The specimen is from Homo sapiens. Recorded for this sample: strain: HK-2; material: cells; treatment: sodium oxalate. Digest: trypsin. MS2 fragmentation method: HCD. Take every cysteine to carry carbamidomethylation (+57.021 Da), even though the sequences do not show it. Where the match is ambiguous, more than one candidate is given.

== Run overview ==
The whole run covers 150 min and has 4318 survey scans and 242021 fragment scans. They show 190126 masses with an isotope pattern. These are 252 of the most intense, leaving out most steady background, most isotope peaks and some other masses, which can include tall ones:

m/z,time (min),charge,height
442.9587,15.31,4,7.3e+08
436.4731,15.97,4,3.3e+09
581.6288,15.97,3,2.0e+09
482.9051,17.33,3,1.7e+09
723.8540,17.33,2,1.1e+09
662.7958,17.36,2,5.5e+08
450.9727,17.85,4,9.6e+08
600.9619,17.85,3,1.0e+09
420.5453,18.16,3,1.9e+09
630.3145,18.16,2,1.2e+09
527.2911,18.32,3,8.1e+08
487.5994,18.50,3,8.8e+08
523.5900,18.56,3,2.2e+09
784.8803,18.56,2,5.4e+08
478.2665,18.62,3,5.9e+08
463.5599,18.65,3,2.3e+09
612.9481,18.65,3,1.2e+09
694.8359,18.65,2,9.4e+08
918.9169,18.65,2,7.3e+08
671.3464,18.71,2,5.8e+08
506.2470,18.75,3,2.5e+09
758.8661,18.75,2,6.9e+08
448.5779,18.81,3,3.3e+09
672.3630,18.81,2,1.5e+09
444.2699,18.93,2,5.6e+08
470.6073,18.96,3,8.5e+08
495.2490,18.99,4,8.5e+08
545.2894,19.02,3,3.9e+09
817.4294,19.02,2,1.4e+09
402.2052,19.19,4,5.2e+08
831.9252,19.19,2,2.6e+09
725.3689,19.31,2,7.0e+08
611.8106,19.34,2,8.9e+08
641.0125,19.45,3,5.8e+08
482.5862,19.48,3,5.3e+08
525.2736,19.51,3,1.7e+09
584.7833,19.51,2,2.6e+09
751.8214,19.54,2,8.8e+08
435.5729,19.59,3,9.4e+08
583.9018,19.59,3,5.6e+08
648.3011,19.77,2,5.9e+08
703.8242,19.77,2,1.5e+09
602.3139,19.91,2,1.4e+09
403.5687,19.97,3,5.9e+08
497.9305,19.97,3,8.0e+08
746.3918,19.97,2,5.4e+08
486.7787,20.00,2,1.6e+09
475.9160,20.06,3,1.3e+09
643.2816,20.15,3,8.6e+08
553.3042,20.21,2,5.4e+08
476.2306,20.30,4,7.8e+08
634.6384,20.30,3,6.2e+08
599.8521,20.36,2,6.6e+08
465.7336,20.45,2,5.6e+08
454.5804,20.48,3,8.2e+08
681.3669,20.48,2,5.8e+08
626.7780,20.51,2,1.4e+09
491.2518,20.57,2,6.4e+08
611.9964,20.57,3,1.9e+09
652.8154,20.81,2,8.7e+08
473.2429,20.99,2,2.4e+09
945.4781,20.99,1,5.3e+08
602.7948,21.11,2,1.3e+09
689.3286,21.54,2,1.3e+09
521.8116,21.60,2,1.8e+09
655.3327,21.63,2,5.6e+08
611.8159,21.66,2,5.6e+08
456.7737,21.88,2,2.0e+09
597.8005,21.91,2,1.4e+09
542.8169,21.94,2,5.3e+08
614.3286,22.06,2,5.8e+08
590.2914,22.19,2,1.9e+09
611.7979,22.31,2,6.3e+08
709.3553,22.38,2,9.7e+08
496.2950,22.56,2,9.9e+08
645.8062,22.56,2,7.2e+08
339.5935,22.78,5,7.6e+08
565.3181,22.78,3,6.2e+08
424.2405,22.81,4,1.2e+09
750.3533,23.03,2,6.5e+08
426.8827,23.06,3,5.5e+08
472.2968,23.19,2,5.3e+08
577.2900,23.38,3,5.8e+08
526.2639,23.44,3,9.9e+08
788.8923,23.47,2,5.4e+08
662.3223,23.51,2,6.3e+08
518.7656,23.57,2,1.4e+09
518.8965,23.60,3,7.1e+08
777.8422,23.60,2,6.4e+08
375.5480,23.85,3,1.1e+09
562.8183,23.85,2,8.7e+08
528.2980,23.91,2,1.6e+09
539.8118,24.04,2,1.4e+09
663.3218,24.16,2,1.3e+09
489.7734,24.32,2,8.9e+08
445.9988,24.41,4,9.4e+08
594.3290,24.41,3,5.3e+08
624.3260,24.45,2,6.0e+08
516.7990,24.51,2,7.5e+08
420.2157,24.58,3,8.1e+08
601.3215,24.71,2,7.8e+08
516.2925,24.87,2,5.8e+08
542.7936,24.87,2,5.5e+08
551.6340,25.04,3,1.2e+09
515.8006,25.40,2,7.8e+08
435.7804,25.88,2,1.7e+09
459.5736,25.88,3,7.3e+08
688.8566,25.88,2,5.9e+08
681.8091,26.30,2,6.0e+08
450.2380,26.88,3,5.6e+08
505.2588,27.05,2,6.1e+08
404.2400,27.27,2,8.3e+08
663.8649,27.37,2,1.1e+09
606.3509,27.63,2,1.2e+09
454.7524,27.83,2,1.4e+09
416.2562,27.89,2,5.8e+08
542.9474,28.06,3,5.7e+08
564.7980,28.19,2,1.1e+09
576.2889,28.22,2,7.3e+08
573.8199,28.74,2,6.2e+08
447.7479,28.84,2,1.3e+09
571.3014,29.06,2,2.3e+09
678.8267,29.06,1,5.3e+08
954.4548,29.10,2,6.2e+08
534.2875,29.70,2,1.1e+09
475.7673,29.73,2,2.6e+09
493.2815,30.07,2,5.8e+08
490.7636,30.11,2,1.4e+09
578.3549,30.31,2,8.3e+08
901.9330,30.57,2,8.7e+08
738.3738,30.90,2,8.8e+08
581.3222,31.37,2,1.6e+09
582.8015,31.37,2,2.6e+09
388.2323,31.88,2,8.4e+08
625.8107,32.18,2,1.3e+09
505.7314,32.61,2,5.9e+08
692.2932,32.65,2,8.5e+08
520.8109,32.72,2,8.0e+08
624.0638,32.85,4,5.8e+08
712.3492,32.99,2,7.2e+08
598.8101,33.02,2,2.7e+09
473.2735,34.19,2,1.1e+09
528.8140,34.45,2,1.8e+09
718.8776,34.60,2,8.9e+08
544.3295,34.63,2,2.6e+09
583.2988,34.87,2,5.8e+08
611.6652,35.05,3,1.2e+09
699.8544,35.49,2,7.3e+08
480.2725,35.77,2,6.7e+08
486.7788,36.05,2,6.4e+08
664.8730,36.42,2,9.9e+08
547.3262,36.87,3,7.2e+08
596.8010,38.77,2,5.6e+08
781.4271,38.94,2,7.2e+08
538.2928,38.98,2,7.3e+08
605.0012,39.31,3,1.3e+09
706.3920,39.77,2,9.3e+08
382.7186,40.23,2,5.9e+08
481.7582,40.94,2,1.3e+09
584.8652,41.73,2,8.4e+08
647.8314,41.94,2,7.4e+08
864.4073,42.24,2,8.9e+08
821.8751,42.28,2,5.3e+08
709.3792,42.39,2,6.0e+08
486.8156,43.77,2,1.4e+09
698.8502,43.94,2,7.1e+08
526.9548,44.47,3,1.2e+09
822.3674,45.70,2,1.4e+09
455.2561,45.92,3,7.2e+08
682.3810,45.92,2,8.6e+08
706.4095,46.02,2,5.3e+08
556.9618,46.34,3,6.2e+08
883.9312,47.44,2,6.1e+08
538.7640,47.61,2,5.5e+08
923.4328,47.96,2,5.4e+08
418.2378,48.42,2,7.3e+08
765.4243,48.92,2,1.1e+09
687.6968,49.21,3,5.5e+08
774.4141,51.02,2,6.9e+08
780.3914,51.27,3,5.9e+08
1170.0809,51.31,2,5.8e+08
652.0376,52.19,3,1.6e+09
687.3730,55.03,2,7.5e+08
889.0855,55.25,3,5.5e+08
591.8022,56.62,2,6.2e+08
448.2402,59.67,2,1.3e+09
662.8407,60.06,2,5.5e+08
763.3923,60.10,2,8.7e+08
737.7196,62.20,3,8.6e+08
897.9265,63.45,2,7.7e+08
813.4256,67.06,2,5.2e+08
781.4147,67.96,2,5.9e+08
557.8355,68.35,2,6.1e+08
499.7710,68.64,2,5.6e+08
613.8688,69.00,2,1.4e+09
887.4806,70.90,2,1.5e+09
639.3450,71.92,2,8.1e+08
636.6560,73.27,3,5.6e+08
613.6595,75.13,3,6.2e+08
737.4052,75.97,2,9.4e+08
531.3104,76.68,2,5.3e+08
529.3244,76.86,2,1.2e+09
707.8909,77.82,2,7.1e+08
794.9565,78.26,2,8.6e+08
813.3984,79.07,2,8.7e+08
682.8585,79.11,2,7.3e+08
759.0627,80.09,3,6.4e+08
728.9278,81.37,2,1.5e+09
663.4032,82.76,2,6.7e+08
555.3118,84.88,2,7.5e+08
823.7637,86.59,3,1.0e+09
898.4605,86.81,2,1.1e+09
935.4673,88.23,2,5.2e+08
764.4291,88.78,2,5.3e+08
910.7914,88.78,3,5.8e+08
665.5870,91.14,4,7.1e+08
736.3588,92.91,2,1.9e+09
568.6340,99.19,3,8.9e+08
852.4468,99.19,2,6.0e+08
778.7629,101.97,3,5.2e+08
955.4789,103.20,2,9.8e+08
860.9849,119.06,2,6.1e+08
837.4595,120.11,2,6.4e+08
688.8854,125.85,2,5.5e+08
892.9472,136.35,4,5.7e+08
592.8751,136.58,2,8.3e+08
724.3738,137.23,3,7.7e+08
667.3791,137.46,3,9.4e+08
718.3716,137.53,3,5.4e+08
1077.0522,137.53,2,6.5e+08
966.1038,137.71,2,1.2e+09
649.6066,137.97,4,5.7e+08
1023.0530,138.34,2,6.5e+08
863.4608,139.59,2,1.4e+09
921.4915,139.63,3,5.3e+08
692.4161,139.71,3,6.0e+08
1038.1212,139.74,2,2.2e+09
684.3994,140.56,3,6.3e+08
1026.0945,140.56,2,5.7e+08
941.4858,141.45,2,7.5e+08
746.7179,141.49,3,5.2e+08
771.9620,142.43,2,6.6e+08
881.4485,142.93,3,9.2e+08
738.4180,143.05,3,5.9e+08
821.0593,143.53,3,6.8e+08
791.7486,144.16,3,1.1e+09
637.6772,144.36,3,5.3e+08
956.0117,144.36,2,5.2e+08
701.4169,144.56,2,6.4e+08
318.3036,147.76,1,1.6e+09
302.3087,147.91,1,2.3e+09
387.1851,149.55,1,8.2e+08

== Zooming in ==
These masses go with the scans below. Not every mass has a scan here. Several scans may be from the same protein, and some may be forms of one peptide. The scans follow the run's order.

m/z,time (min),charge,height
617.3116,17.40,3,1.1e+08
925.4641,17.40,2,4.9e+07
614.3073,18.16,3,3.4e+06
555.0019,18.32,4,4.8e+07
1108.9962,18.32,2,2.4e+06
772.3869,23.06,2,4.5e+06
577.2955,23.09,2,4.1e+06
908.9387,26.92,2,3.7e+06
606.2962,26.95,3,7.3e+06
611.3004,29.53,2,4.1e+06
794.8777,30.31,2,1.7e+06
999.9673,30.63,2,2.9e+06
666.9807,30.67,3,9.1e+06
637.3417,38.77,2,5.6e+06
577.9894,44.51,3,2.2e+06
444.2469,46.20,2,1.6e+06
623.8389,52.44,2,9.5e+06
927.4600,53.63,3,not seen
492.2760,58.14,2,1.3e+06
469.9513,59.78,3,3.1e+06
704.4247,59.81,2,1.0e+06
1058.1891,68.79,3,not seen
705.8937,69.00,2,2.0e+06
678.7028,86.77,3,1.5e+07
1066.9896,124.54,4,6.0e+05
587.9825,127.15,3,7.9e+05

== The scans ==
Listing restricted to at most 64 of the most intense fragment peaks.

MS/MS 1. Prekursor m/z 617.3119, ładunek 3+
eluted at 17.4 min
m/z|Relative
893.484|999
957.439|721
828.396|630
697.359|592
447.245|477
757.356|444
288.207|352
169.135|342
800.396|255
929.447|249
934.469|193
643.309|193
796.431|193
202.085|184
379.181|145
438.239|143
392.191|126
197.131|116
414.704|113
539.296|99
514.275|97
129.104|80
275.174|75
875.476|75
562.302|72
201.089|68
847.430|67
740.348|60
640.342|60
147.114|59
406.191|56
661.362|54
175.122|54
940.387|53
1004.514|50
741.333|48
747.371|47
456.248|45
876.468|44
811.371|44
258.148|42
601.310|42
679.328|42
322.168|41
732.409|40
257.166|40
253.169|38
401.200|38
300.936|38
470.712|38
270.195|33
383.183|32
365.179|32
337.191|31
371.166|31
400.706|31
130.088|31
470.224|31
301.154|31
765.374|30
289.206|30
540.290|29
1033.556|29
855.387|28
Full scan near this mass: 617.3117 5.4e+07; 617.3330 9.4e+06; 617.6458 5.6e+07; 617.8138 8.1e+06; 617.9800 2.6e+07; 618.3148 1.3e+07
Matched peaks: 129.104 y1-H2O+, 130.088 y1-NH3+, 147.114 y1+, 169.135 internal PV-CO, 197.131 internal PV, 201.089 internal AE, 253.169 b2-NH3+, 257.166 y2-H2O+, 258.148 y2-NH3+, 270.195 b2+, 275.174 y2+, 379.181 b6++, 406.191 b7-NH3++, 414.704 b7++, 438.239 y3+, 447.245 y8++, 456.248 internal PVGTT, 470.712 b8-NH3++, 539.296 y4+, 640.342 y5+, 643.309 b5+, 697.359 y6+, 757.356 b6+, 796.431 y7+, 800.396 a7+, 811.371 b7-NH3+, 828.396 b7+, 875.476 y8-H2O+, 893.484 y8+, 929.447 a8+, 957.439 b8+, 1004.514 y9-H2O+
ID: LREDENAEPVGTTYQK
Posterior probability: 99%
Competing matches: none close
Source protein: Drebrin (DBN1, Q16643)

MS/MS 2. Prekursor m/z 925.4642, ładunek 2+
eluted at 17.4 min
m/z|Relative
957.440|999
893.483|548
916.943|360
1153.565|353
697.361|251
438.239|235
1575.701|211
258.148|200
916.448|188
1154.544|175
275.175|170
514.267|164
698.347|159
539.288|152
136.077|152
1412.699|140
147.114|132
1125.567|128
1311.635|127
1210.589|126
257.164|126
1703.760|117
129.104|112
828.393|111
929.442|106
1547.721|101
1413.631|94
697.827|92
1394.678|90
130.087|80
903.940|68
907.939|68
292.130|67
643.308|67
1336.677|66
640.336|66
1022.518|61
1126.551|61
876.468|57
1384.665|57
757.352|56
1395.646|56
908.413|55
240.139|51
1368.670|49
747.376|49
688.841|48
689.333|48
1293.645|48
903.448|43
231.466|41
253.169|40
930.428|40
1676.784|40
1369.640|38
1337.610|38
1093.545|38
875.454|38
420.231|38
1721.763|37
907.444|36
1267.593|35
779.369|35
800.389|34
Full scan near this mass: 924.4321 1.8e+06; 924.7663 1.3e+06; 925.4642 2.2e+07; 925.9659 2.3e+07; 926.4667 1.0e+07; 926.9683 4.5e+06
Same neutral mass as scan 1, at another charge and at about the same time. The peaks in common include scan 1's b8+, y1+, y2+, y3+, y4+, y5+, y6+ and y8+.
Matched peaks: 129.104 y1-H2O+, 130.087 y1-NH3+, 136.077 immonium Y, 147.114 y1+, 253.169 b2-NH3+, 257.164 y2-H2O+, 258.148 y2-NH3+, 275.175 y2+, 292.130 internal YQ, 420.231 y3-H2O+, 438.239 y3+, 514.267 b4+, 539.288 y4+, 640.336 y5+, 643.308 b5+, 697.361 y6+, 697.827 b13-H2O++, 757.352 b6+, 779.369 b14-H2O++, 828.393 b7+, 876.468 y8-NH3+, 893.483 y8+, 916.448 parent-H2O++, 916.943 parent-NH3++, 929.442 a8+, 957.440 b8+, 1022.518 y9+, 1125.567 a10+, 1153.565 b10+, 1210.589 b11+, 1311.635 b12+, 1394.678 b13-H2O+, 1395.646 b13-NH3+, 1412.699 b13+
ID: LREDENAEPVGTTYQK
Posterior probability: 99%
Competing matches: none close
Source protein: Drebrin (DBN1, Q16643)

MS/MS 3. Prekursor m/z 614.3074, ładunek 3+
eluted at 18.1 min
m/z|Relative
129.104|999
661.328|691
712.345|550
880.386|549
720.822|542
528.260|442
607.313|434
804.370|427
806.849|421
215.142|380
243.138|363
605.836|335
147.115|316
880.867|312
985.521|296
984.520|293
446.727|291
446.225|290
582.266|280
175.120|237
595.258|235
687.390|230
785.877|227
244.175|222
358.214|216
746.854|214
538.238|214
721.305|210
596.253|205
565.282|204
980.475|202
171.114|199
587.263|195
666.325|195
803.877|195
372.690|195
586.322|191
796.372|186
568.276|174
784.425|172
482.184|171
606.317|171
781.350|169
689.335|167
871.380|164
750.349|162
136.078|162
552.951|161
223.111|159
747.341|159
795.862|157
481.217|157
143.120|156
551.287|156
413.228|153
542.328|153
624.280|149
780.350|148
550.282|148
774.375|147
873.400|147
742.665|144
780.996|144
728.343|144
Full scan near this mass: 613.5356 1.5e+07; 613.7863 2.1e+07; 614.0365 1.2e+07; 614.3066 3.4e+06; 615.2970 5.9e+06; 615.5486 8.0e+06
Matched peaks: 129.104 y1-H2O+, 147.115 y1+, 413.228 b3+, 528.260 b4+, 565.282 y12++, 587.263 y6-NH3+, 607.313 b5-H2O+, 661.328 y7+, 712.345 b6+
ID: RQQDPSPGSNLGGGDDLK
Posterior probability: 90%
Competing matches: none close
Source protein: Isoform 2 of Core-binding factor subunit beta (CBFB, Q13951-2)

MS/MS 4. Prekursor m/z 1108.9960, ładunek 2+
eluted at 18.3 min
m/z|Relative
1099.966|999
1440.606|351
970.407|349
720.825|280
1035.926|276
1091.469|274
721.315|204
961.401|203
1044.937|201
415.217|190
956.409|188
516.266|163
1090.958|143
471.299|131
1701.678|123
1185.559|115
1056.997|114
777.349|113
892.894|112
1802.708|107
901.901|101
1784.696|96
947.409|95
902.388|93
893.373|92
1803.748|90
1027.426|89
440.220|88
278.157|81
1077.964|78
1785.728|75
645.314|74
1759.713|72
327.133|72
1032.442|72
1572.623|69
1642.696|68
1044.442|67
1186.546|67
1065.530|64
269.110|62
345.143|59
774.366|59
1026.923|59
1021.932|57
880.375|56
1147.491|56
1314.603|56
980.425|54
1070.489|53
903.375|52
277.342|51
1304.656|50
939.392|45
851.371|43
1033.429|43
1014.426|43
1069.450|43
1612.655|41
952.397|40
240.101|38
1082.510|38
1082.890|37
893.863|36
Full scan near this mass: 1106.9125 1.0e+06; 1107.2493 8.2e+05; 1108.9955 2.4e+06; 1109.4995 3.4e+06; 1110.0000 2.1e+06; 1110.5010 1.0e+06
Matched peaks: 240.101 b2-H2O+, 278.157 y2+, 327.133 b3-H2O+, 345.143 b3+, 415.217 y3+, 440.220 b4-H2O+, 516.266 y4+, 645.314 y5+, 720.825 y11++, 777.349 b7+, 880.375 y14++, 893.373 b15-NH3++, 903.375 y7+, 961.401 b16-H2O++, 970.407 b16++, 980.425 y16++, 1014.426 y8-H2O+, 1026.923 b17-H2O++, 1027.426 b17-NH3++, 1032.442 y8+, 1035.926 b17++, 1044.442 y17++, 1070.489 b9+, 1099.966 parent-H2O++, 1440.606 y11+, 1612.655 y13+, 1701.678 b14+, 1759.713 y14+, 1785.728 b15-NH3+
ID: EQSIFGDHRDEEEETHMK
Posterior probability: 99%
Competing matches: none close
Source protein: Drebrin (DBN1, Q16643)

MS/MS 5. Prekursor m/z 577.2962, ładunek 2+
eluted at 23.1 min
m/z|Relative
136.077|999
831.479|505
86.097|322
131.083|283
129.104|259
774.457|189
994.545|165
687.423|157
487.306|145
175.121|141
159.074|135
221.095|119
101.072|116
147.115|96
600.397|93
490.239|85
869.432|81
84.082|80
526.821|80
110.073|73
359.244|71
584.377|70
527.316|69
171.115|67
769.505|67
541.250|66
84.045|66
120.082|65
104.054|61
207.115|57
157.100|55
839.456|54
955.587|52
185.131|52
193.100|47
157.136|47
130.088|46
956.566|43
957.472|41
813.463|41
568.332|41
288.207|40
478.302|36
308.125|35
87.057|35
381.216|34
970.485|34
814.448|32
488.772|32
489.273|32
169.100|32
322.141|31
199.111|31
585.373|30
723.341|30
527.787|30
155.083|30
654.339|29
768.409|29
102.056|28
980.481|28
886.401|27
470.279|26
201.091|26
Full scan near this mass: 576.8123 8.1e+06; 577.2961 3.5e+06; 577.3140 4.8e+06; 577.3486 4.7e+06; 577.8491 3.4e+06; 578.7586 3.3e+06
Matched peaks: 84.045 immonium Q-NH3, 84.082 immonium K-NH3, 86.097 immonium L/I, 101.072 immonium Q, 120.082 immonium F, 129.104 a2+, 130.088 y1-NH3+, 147.115 y1+, 157.100 b2+, 381.216 y3+, 490.239 y9-H2O++, 541.250 y4+, 654.339 y5+, 869.432 y8+
ID: GVQGGTLCFSK
Posterior probability: 99%
Competing matches: none close
Source protein: Ceramide glucosyltransferase (UGCG, Q16739)

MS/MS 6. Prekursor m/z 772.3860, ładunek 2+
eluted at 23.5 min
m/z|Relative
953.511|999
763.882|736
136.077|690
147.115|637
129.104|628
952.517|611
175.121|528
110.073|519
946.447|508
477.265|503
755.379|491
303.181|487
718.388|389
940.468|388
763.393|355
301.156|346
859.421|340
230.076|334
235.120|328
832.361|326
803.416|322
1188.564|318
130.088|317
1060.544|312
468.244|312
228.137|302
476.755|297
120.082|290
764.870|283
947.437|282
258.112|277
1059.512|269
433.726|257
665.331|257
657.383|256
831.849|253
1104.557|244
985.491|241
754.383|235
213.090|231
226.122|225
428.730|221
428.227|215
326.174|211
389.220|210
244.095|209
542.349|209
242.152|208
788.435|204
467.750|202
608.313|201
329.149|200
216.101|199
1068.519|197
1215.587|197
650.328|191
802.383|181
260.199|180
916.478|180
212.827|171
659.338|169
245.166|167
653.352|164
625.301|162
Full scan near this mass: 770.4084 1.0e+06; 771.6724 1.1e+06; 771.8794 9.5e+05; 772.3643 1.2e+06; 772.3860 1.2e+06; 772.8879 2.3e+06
Matched peaks: 110.073 immonium H, 120.082 immonium F, 129.104 y1-H2O+, 130.088 y1-NH3+, 147.115 y1+, 228.137 b3+, 389.220 y3+, 665.331 y5+, 763.393 parent-H2O++, 763.882 parent-NH3++, 802.383 y6+, 859.421 y7+, 946.447 y8+, 1059.512 y9+, 1188.564 y10+
ID: GGLQELSGHFENQK
Posterior probability: 90%
Competing matches: none close
Source protein: Drebrin (DBN1, Q16643)

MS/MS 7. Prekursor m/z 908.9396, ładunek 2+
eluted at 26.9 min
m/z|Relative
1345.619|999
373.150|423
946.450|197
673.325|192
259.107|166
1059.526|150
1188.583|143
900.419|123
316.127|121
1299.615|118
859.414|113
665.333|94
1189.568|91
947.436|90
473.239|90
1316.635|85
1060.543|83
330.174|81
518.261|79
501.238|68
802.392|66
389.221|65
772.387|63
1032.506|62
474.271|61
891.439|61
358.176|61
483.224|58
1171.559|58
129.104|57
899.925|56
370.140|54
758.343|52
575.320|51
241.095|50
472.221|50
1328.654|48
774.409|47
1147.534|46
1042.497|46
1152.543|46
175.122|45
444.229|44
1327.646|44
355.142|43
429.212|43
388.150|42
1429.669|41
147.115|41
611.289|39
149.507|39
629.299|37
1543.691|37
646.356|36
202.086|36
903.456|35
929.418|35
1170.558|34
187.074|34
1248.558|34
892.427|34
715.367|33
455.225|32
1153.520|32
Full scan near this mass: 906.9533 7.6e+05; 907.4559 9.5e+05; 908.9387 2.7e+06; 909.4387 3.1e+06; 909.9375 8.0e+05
Compared with scan 6, this peptide measures about 273.11 Da heavier. Recurring here: scan 6's y1+, y3+, y5+, y6+, y7+, y8+, y9+ and y10+. Shifted by that mass: that scan's b3+ to 501.238 (b6+ here).
Matched peaks: 129.104 y1-H2O+, 147.115 y1+, 370.140 b5-H2O+, 388.150 b5+, 389.221 y3+, 473.239 a6+, 483.224 b6-H2O+, 501.238 b6+, 518.261 y4+, 611.289 b7-H2O+, 629.299 b7+, 665.333 y5+, 715.367 y12++, 758.343 b8+, 772.387 y14++, 802.392 y6+, 859.414 y7+, 899.925 parent-H2O++, 900.419 parent-NH3++, 929.418 y8-NH3+, 946.450 y8+, 1042.497 y9-NH3+, 1059.526 y9+, 1152.543 b12+, 1170.558 y10-H2O+, 1171.559 y10-NH3+, 1188.583 y10+, 1299.615 b13+, 1316.635 y11+
ID: SGEGGLQELSGHFENQK
Posterior probability: 99%
Competing matches: none close
Source protein: Drebrin (DBN1, Q16643)

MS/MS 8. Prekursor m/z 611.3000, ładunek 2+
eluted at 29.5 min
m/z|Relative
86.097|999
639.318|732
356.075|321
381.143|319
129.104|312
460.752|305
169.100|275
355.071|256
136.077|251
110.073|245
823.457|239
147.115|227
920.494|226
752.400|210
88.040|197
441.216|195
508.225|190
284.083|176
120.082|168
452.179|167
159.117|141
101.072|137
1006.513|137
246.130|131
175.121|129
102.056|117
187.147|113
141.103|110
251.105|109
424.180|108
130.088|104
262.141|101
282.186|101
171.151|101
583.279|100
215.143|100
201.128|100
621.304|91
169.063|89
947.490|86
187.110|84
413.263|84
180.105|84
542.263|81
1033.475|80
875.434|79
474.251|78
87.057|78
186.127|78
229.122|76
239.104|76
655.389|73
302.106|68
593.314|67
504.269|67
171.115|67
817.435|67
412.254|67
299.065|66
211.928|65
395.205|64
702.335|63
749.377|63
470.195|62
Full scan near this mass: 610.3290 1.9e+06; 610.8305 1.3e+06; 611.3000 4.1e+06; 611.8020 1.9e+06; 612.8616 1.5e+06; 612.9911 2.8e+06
Matched peaks: 86.097 immonium L/I, 88.040 immonium D, 102.056 a1+, 110.073 immonium H, 141.103 internal PA-CO, 169.063 b2-H2O+, 169.100 internal PA, 229.122 y2-H2O+, 282.186 internal PAL, 302.106 b3+, 381.143 b4-H2O+, 441.216 y4+, 452.179 b5-H2O+, 460.752 y9++, 470.195 b5+, 508.225 internal PTHGD, 542.263 y5+, 583.279 b6+, 621.304 y6-H2O+, 639.318 y6+, 752.400 y7+, 920.494 y9+
ID: EGDPALPTHGDL
Posterior probability: 90%
Competing matches: none close
Source protein: G-protein coupled receptor 143 (GPR143, P51810)

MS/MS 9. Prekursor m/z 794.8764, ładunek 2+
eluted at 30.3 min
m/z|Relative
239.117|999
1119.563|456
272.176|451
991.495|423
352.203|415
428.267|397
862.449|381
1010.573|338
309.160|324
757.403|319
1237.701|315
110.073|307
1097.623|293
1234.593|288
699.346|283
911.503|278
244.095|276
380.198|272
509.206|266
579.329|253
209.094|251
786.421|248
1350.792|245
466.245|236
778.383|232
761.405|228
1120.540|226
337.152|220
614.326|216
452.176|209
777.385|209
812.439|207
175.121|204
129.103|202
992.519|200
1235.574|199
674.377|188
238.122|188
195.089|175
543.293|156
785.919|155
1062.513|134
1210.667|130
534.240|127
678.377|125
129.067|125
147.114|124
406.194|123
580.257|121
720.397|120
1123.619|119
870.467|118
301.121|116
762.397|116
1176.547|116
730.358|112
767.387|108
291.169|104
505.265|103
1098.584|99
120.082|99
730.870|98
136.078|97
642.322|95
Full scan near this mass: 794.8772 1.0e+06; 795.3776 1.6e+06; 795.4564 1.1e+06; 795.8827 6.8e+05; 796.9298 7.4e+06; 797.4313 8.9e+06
Matched peaks: 120.082 immonium F, 175.121 y1+, 209.094 b2-H2O+, 244.095 internal GAD, 272.176 y2+, 337.152 b4-H2O+, 428.267 y4+, 452.176 b5-H2O+, 509.206 b6-H2O+, 543.293 y5+, 614.326 y6+, 730.358 y15++, 761.405 y7+, 862.449 y8+, 991.495 y9+, 1062.513 y10+, 1119.563 y11+, 1234.593 y12+
ID: EPGADGAETFADGVPR
Posterior probability: 99%
Competing matches: none close
Source protein: Chromodomain-helicase-DNA-binding protein 4 (CHD4, Q14839) (or a close relative)

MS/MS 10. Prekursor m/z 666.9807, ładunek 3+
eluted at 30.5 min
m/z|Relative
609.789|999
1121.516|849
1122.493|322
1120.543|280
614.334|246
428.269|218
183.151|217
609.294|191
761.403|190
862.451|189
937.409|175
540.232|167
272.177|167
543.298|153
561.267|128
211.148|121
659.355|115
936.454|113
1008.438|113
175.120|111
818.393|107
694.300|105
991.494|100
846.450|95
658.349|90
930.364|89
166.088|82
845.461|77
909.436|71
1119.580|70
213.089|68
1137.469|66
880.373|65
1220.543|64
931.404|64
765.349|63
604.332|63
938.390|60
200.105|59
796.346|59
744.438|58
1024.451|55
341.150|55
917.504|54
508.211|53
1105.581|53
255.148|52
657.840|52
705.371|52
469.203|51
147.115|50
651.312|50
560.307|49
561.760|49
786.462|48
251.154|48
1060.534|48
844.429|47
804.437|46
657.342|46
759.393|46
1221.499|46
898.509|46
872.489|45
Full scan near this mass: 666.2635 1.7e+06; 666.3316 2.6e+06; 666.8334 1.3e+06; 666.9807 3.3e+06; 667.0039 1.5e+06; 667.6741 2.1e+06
Relative to scan 9, the neutral mass is about 410.18 Da heavier. The peaks in common include scan 9's y2+, y4+, y5+, y6+, y7+, y8+, y9+ and y11+.
Matched peaks: 175.120 y1+, 251.154 b2+, 255.148 y2-NH3+, 272.177 y2+, 341.150 internal PGAD, 428.269 y4+, 469.203 b9++, 540.232 b4+, 543.298 y5+, 609.294 y12-NH3++, 614.334 y6+, 694.300 b6+, 761.403 y7+, 765.349 b7+, 844.429 y8-H2O+, 862.451 y8+, 880.373 b8+, 937.409 b9+, 991.494 y9+, 1008.438 b10+, 1119.580 y11+, 1137.469 b11+
ID: HLCEPGADGAETFADGVPR
Posterior probability: 99%
Competing matches: none close
Source protein: Chromodomain-helicase-DNA-binding protein 4 (CHD4, Q14839) (or a close relative)

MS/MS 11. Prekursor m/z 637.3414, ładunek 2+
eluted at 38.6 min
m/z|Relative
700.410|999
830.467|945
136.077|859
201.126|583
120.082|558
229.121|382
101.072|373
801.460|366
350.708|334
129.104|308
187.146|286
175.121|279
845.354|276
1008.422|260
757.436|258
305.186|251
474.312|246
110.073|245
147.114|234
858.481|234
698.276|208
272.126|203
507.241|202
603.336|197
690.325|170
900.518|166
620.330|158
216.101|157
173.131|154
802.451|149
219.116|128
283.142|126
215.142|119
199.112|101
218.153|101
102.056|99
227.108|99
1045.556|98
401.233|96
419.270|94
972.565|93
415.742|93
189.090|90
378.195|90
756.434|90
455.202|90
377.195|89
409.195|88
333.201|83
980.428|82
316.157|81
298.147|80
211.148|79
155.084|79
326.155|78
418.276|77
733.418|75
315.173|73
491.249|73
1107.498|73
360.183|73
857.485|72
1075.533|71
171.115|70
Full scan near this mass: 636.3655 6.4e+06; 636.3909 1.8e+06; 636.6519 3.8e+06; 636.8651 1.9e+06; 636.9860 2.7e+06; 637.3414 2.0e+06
Matched peaks: 101.072 immonium Q, 175.121 y1+, 201.126 a2+, 229.121 b2+, 298.147 b3-H2O+, 316.157 b3+, 415.742 y7++, 507.241 y4+, 620.330 y5+, 733.418 y6+, 830.467 y7+, 1045.556 y9+
ID: DLSQPLIATCR
Posterior probability: 99%
Competing matches: none close
Source protein: Thiosulfate sulfurtransferase (TST, Q16762)

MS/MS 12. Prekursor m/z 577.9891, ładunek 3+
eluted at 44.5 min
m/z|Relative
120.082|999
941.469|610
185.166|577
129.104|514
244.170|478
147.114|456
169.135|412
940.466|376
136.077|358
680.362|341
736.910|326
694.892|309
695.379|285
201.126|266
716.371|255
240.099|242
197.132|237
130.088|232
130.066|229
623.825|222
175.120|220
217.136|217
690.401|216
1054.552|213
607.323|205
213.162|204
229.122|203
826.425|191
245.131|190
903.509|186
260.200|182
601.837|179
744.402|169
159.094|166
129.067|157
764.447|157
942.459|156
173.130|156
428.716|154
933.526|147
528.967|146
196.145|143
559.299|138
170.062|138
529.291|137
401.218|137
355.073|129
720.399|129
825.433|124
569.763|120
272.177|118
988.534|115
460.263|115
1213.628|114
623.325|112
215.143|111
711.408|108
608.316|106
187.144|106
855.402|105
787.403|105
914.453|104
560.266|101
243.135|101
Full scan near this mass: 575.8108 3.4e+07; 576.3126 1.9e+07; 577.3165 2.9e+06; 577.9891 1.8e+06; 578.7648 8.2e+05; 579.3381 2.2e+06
Matched peaks: 120.082 immonium F, 129.104 y1-H2O+, 130.088 y1-NH3+, 147.114 y1+, 159.094 immonium W, 217.136 a2+, 244.170 y2+, 245.131 b2+, 401.218 internal WTI, 528.967 y15+++, 601.837 y12++, 608.316 b11-H2O++, 694.892 y13++, 744.402 b6+, 764.447 y8+, 988.534 y10+
ID: FPVWTISHAGHALAPK
Posterior probability: 90%
Competing matches: none close
Source protein: Lipid droplet-associated hydrolase (LDAH, Q9H6V9)

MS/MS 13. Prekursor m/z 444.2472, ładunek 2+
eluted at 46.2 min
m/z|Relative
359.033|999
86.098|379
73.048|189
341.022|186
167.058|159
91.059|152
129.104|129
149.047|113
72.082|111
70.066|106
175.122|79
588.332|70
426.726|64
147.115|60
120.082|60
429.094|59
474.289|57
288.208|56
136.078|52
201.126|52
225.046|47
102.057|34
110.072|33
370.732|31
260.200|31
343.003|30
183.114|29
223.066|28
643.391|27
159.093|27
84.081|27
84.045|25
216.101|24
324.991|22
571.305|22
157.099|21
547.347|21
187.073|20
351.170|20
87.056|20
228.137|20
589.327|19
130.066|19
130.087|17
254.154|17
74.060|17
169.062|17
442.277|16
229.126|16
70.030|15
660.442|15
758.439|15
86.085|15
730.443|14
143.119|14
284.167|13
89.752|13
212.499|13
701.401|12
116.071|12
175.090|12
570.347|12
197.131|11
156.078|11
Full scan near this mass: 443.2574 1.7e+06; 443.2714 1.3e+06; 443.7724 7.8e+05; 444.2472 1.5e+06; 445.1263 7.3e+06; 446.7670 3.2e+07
Matched peaks: 84.045 immonium E-H2O, 86.098 immonium L/I, 87.056 immonium N, 102.057 a1+, 159.093 immonium W, 169.062 b2-H2O+, 175.122 y1+, 187.073 b2+, 288.208 y2+, 474.289 y3+, 571.305 y4-NH3+, 588.332 y4+, 758.439 y6+
ID: EGLNWLR
Posterior probability: 90%
Competing matches: none close
Source protein: Chromodomain-helicase-DNA-binding protein 4 (CHD4, Q14839) (or a close relative)

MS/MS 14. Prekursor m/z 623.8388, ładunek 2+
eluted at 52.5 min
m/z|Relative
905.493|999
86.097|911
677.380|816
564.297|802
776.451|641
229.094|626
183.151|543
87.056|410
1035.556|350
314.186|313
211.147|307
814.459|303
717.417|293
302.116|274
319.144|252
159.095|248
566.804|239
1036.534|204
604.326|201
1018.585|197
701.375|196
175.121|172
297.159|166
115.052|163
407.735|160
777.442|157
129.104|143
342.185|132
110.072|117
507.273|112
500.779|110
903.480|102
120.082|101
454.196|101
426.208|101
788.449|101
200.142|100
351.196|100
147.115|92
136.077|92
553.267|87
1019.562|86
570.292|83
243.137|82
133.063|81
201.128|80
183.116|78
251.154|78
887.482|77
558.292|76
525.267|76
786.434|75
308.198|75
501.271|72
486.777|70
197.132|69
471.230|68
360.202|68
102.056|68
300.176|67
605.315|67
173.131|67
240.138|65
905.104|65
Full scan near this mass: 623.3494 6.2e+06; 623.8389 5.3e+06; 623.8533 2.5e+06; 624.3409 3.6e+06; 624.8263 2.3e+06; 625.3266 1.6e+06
Matched peaks: 86.097 immonium L/I, 87.056 a2+, 102.056 immonium E, 115.052 b2+, 120.082 immonium F, 175.121 y1+, 229.094 b3+, 243.137 internal IE, 314.186 a4+, 319.144 internal GFN, 342.185 b4+, 360.202 y3+, 454.196 b5-NH3+, 471.230 b5+, 500.779 y9-H2O++, 507.273 y4+, 553.267 b6-NH3+, 558.292 y10-NH3++, 564.297 y5+, 570.292 b6+, 677.380 y6+, 776.451 y7+, 887.482 y8-H2O+, 905.493 y8+, 1018.585 y9+
ID: GGNIEVLGFNAR
Posterior probability: 99%
Competing matches: none close
Source protein: Chromodomain-helicase-DNA-binding protein 4 (CHD4, Q14839) (or a close relative)

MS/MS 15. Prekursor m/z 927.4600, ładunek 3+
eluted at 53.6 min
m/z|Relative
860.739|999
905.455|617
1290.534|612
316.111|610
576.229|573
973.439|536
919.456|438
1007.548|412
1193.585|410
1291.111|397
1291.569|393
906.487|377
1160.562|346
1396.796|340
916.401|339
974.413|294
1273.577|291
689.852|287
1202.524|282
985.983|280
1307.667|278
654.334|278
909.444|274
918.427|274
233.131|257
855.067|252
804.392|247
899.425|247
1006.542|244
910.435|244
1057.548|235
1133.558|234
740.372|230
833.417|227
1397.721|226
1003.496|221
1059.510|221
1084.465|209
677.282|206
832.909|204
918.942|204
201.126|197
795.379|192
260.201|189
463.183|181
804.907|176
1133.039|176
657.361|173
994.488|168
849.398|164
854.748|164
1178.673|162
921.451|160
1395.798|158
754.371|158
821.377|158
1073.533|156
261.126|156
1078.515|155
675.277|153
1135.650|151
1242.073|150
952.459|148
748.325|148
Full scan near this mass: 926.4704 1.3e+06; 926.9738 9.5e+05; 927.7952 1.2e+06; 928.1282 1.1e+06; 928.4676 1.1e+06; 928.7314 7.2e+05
Matched peaks: 201.126 b2+, 316.111 y2+, 463.183 internal PYSD, 576.229 y4+, 677.282 y5+, 860.739 y23+++, 916.401 y8+, 921.451 parent-H2O+++, 985.983 y18++, 1059.510 y19++, 1084.465 y10-NH3+, 1160.562 b10+, 1202.524 y11+, 1242.073 y22++, 1273.577 y12+
ID: SLPYSDFPRPLPHATQGPAATPYHC
Posterior probability: 90%
Competing matches: none close
Source protein: Large ribosomal subunit protein uL4m (MRPL4, Q9BYD3)

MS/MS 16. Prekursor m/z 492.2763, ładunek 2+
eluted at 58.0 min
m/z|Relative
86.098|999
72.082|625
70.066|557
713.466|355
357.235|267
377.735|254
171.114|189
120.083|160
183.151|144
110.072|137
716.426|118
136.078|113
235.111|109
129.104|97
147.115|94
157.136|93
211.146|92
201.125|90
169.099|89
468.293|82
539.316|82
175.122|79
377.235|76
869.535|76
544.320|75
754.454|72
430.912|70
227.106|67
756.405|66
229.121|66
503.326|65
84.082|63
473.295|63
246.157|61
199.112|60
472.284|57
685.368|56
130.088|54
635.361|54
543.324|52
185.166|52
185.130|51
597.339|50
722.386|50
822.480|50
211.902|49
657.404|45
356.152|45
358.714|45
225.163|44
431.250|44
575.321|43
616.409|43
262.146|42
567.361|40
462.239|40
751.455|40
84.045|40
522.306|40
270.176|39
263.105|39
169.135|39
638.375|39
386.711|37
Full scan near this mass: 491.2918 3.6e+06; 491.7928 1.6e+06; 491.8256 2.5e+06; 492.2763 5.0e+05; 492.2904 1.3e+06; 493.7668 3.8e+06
Matched peaks: 86.098 immonium L/I, 120.083 immonium F, 136.078 immonium Y, 175.122 y1+, 262.146 y2+, 462.239 b5+, 522.306 y4+, 685.368 y5+, 722.386 b7+, 756.405 y6+
ID: GGIAYFLSR
Posterior probability: 55%
Competing matches: none close
Source protein: ATP-dependent DNA/RNA helicase DHX36 (DHX36, Q9H2U1), if the peptide is right

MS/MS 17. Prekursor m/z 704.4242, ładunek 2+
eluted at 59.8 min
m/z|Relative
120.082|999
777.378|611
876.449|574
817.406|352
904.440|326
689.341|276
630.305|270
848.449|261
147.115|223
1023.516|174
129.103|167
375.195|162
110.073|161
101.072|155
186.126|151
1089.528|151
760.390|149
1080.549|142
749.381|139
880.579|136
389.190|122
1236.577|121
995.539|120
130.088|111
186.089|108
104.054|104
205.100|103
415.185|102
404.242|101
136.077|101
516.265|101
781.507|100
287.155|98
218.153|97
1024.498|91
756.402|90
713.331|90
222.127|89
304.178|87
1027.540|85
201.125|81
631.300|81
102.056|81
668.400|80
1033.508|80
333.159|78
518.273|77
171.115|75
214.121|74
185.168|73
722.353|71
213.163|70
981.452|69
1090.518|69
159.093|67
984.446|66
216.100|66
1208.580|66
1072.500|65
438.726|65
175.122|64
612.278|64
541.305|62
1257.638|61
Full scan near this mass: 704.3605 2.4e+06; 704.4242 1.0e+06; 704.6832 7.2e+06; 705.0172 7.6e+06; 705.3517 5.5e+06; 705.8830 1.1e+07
Matched peaks: 102.056 immonium E, 110.073 immonium H, 129.103 y1-H2O+, 130.088 y1-NH3+, 147.115 y1+, 171.115 b2+, 415.185 b4+, 668.400 y6+, 781.507 y7+, 880.579 y8+
ID: LGEDIVITAHVLK
Posterior probability: 90%
Competing matches: none close
Source protein: Acyl-coenzyme A thioesterase 13 (ACOT13, Q9NPJ3)

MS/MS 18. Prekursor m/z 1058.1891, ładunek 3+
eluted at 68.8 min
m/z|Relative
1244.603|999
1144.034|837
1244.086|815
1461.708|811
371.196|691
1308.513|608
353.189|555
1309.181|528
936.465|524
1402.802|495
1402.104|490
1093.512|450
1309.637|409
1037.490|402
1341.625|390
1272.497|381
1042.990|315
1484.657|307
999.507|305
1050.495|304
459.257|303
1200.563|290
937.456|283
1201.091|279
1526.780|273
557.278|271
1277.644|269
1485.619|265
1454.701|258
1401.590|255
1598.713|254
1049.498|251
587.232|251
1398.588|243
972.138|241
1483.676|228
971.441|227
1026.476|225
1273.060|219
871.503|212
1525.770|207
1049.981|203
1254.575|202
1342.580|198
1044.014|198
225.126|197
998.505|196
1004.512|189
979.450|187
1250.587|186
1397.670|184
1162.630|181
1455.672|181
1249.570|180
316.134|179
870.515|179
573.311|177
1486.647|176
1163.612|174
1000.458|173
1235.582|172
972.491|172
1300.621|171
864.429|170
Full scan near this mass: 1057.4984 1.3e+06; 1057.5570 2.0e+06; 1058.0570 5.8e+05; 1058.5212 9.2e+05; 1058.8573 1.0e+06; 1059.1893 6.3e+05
Matched peaks: 225.126 b2-H2O+, 353.189 b3-H2O+, 371.196 b3+, 459.257 y5+, 557.278 b4+, 936.465 y9+, 1042.990 y21++, 1049.498 y10-H2O+, 1050.495 y10-H2O+ M+1, 1093.512 y22++, 1144.034 y23++, 1200.563 y24++, 1235.582 y25-NH3++, 1244.086 y25++, 1277.644 y12+, 1300.621 b24++, 1397.670 b26-NH3++, 1461.708 y14+, 1486.647 b14-NH3+
ID: EIQWESLTTSAAEGAHPSPLMPHENPASGK
Posterior probability: 90%
Competing matches: none close
Source protein: G-protein coupled receptor 143 (GPR143, P51810)

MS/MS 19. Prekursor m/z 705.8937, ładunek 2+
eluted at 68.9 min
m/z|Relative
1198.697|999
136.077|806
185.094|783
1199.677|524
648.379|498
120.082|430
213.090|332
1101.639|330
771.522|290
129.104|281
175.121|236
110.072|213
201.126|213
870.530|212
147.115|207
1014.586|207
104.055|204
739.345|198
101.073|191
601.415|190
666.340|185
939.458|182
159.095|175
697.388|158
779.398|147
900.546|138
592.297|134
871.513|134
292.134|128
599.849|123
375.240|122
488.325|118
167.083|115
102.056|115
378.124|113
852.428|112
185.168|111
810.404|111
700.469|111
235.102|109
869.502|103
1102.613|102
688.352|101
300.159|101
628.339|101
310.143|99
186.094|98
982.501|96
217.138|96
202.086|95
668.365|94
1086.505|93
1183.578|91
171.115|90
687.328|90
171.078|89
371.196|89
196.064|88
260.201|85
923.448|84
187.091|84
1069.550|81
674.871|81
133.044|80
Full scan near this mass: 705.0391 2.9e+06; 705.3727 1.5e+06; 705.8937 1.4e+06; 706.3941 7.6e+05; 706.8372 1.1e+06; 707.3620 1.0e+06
Matched peaks: 102.056 immonium E, 175.121 y1+, 185.094 a2+, 213.090 b2+, 292.134 b3-H2O+, 300.159 internal EAV, 310.143 b3+, 375.240 y3+, 488.325 y4+, 599.849 y11++, 601.415 y5+, 648.379 y12++, 697.388 parent-NH3++, 700.469 y6+, 771.522 y7+, 900.546 y8+, 923.448 b9+, 1101.639 y10+, 1198.697 y11+
ID: DPPSNEAVLLSIR
Posterior probability: 99%
Competing matches: none close
Source protein: ATP-dependent DNA/RNA helicase DHX36 (DHX36, Q9H2U1)

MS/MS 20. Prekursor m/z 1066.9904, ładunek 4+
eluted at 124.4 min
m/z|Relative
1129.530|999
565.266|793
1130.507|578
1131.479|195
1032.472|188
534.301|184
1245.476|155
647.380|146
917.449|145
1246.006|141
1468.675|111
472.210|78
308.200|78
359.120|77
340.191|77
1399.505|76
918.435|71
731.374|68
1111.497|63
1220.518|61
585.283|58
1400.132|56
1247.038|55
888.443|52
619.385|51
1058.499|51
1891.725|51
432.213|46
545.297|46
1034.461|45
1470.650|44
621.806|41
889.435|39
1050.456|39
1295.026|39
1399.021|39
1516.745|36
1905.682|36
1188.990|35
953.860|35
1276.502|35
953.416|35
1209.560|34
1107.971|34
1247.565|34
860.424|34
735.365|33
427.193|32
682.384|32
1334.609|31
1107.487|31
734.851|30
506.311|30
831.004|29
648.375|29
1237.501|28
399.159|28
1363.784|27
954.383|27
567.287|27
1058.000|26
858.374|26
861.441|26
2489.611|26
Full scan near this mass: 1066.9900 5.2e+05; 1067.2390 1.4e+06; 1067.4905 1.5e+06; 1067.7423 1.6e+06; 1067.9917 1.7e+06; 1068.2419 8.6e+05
Matched peaks: 308.200 internal PPL, 340.191 internal LPE, 359.120 b4+, 432.213 y3+, 472.210 b5+, 534.301 internal PPLPE, 545.297 y4+, 565.266 y9++, 567.287 b6-H2O+, 585.283 b6+, 621.806 y10++, 647.380 internal PPLPEI, 731.374 y5+, 734.851 y12++, 860.424 y6+, 888.443 y15++, 917.449 y7+, 1032.472 y8+, 1111.497 y9-H2O+, 1129.530 y9+, 1245.476 b21++, 1468.675 y12+
ID: DGGELLCCDTCPSSYHIHCLNPPLPEIPN(+0.98)GEWLCPR
Posterior probability: 90%
Competing matches: none close
Source protein: Chromodomain-helicase-DNA-binding protein 4 (CHD4, Q14839)

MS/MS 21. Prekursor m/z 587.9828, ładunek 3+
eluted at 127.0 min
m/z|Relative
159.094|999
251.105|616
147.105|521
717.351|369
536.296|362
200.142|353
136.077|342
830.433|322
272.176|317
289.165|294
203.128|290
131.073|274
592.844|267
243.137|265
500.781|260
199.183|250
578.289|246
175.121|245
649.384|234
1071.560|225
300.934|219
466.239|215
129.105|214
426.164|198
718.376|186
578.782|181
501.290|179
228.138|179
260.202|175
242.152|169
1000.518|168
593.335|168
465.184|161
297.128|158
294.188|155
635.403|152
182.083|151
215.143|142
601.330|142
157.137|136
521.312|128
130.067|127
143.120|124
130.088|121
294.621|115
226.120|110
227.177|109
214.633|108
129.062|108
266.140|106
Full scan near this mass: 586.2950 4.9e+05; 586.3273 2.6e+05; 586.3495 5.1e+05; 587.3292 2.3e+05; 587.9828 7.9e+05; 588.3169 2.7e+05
Matched peaks: 136.077 immonium Y, 159.094 immonium W, 175.121 y1+, 242.152 internal LAG, 251.105 a2+, 465.184 b3+, 466.239 y4+, 500.781 y9++, 536.296 y10++, 592.844 y11++, 649.384 y12++, 717.351 y6+, 830.433 y7+, 1071.560 y10+
ID: DYWLLAGIINHGYAR
Posterior probability: 99%
Competing matches: none close
Source protein: Chromodomain-helicase-DNA-binding protein 4 (CHD4, Q14839)

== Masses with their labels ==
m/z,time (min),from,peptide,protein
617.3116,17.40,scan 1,LREDENAEPVGTTYQK,DBN1
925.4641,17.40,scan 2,LREDENAEPVGTTYQK,DBN1
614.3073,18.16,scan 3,RQQDPSPGSNLGGGDDLK,CBFB
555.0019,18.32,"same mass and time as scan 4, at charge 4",EQSIFGDHRDEEEETHMK,DBN1
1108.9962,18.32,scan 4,EQSIFGDHRDEEEETHMK,DBN1
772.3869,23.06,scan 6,GGLQELSGHFENQK,DBN1
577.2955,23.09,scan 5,GVQGGTLCFSK,UGCG
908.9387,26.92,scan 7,SGEGGLQELSGHFENQK,DBN1
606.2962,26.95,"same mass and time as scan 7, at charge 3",SGEGGLQELSGHFENQK,DBN1
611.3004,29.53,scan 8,EGDPALPTHGDL,GPR143
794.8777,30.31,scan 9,EPGADGAETFADGVPR,CHD4 (or a close relative)
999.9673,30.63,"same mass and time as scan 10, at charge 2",HLCEPGADGAETFADGVPR,CHD4 (or a close relative)
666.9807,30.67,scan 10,HLCEPGADGAETFADGVPR,CHD4 (or a close relative)
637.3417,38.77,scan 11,DLSQPLIATCR,TST
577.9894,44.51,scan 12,FPVWTISHAGHALAPK,LDAH
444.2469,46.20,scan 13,EGLNWLR,CHD4 (or a close relative)
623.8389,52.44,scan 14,GGNIEVLGFNAR,CHD4 (or a close relative)
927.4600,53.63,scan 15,SLPYSDFPRPLPHATQGPAATPYHC,MRPL4
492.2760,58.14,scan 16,GGIAYFLSR (uncertain),"DHX36, if the peptide is right"
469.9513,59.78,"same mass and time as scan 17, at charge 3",LGEDIVITAHVLK,ACOT13
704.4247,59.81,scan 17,LGEDIVITAHVLK,ACOT13
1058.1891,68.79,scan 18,EIQWESLTTSAAEGAHPSPLMPHENPASGK,GPR143
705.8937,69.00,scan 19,DPPSNEAVLLSIR,DHX36
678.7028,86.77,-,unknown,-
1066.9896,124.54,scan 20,DGGELLCCDTCPSSYHIHCLNPPLPEIPN(+0.98)GEWLCPR,CHD4
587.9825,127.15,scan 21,DYWLLAGIINHGYAR,CHD4

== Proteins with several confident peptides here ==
- Scans 1, 2, 4, 6 and 7: 4 peptides of Drebrin (DBN1, Q16643). These scans cover residues 46-62, 150-165 and 253-270 of its 649 residues.
- Scans 8 and 18: 2 peptides of G-protein coupled receptor 143 (GPR143, P51810). These scans cover residues 326-355 and 393-404 of its 404 residues.
- Scans 9, 10, 13, 14, 20 and 21: 6 peptides of Chromodomain-helicase-DNA-binding protein 4 (CHD4, Q14839). These scans cover residues 457-492, 732-738, 1408-1419, 1466-1484 and 1734-1748 of its 1912 residues. 4 of the peptides could also come from a close relative.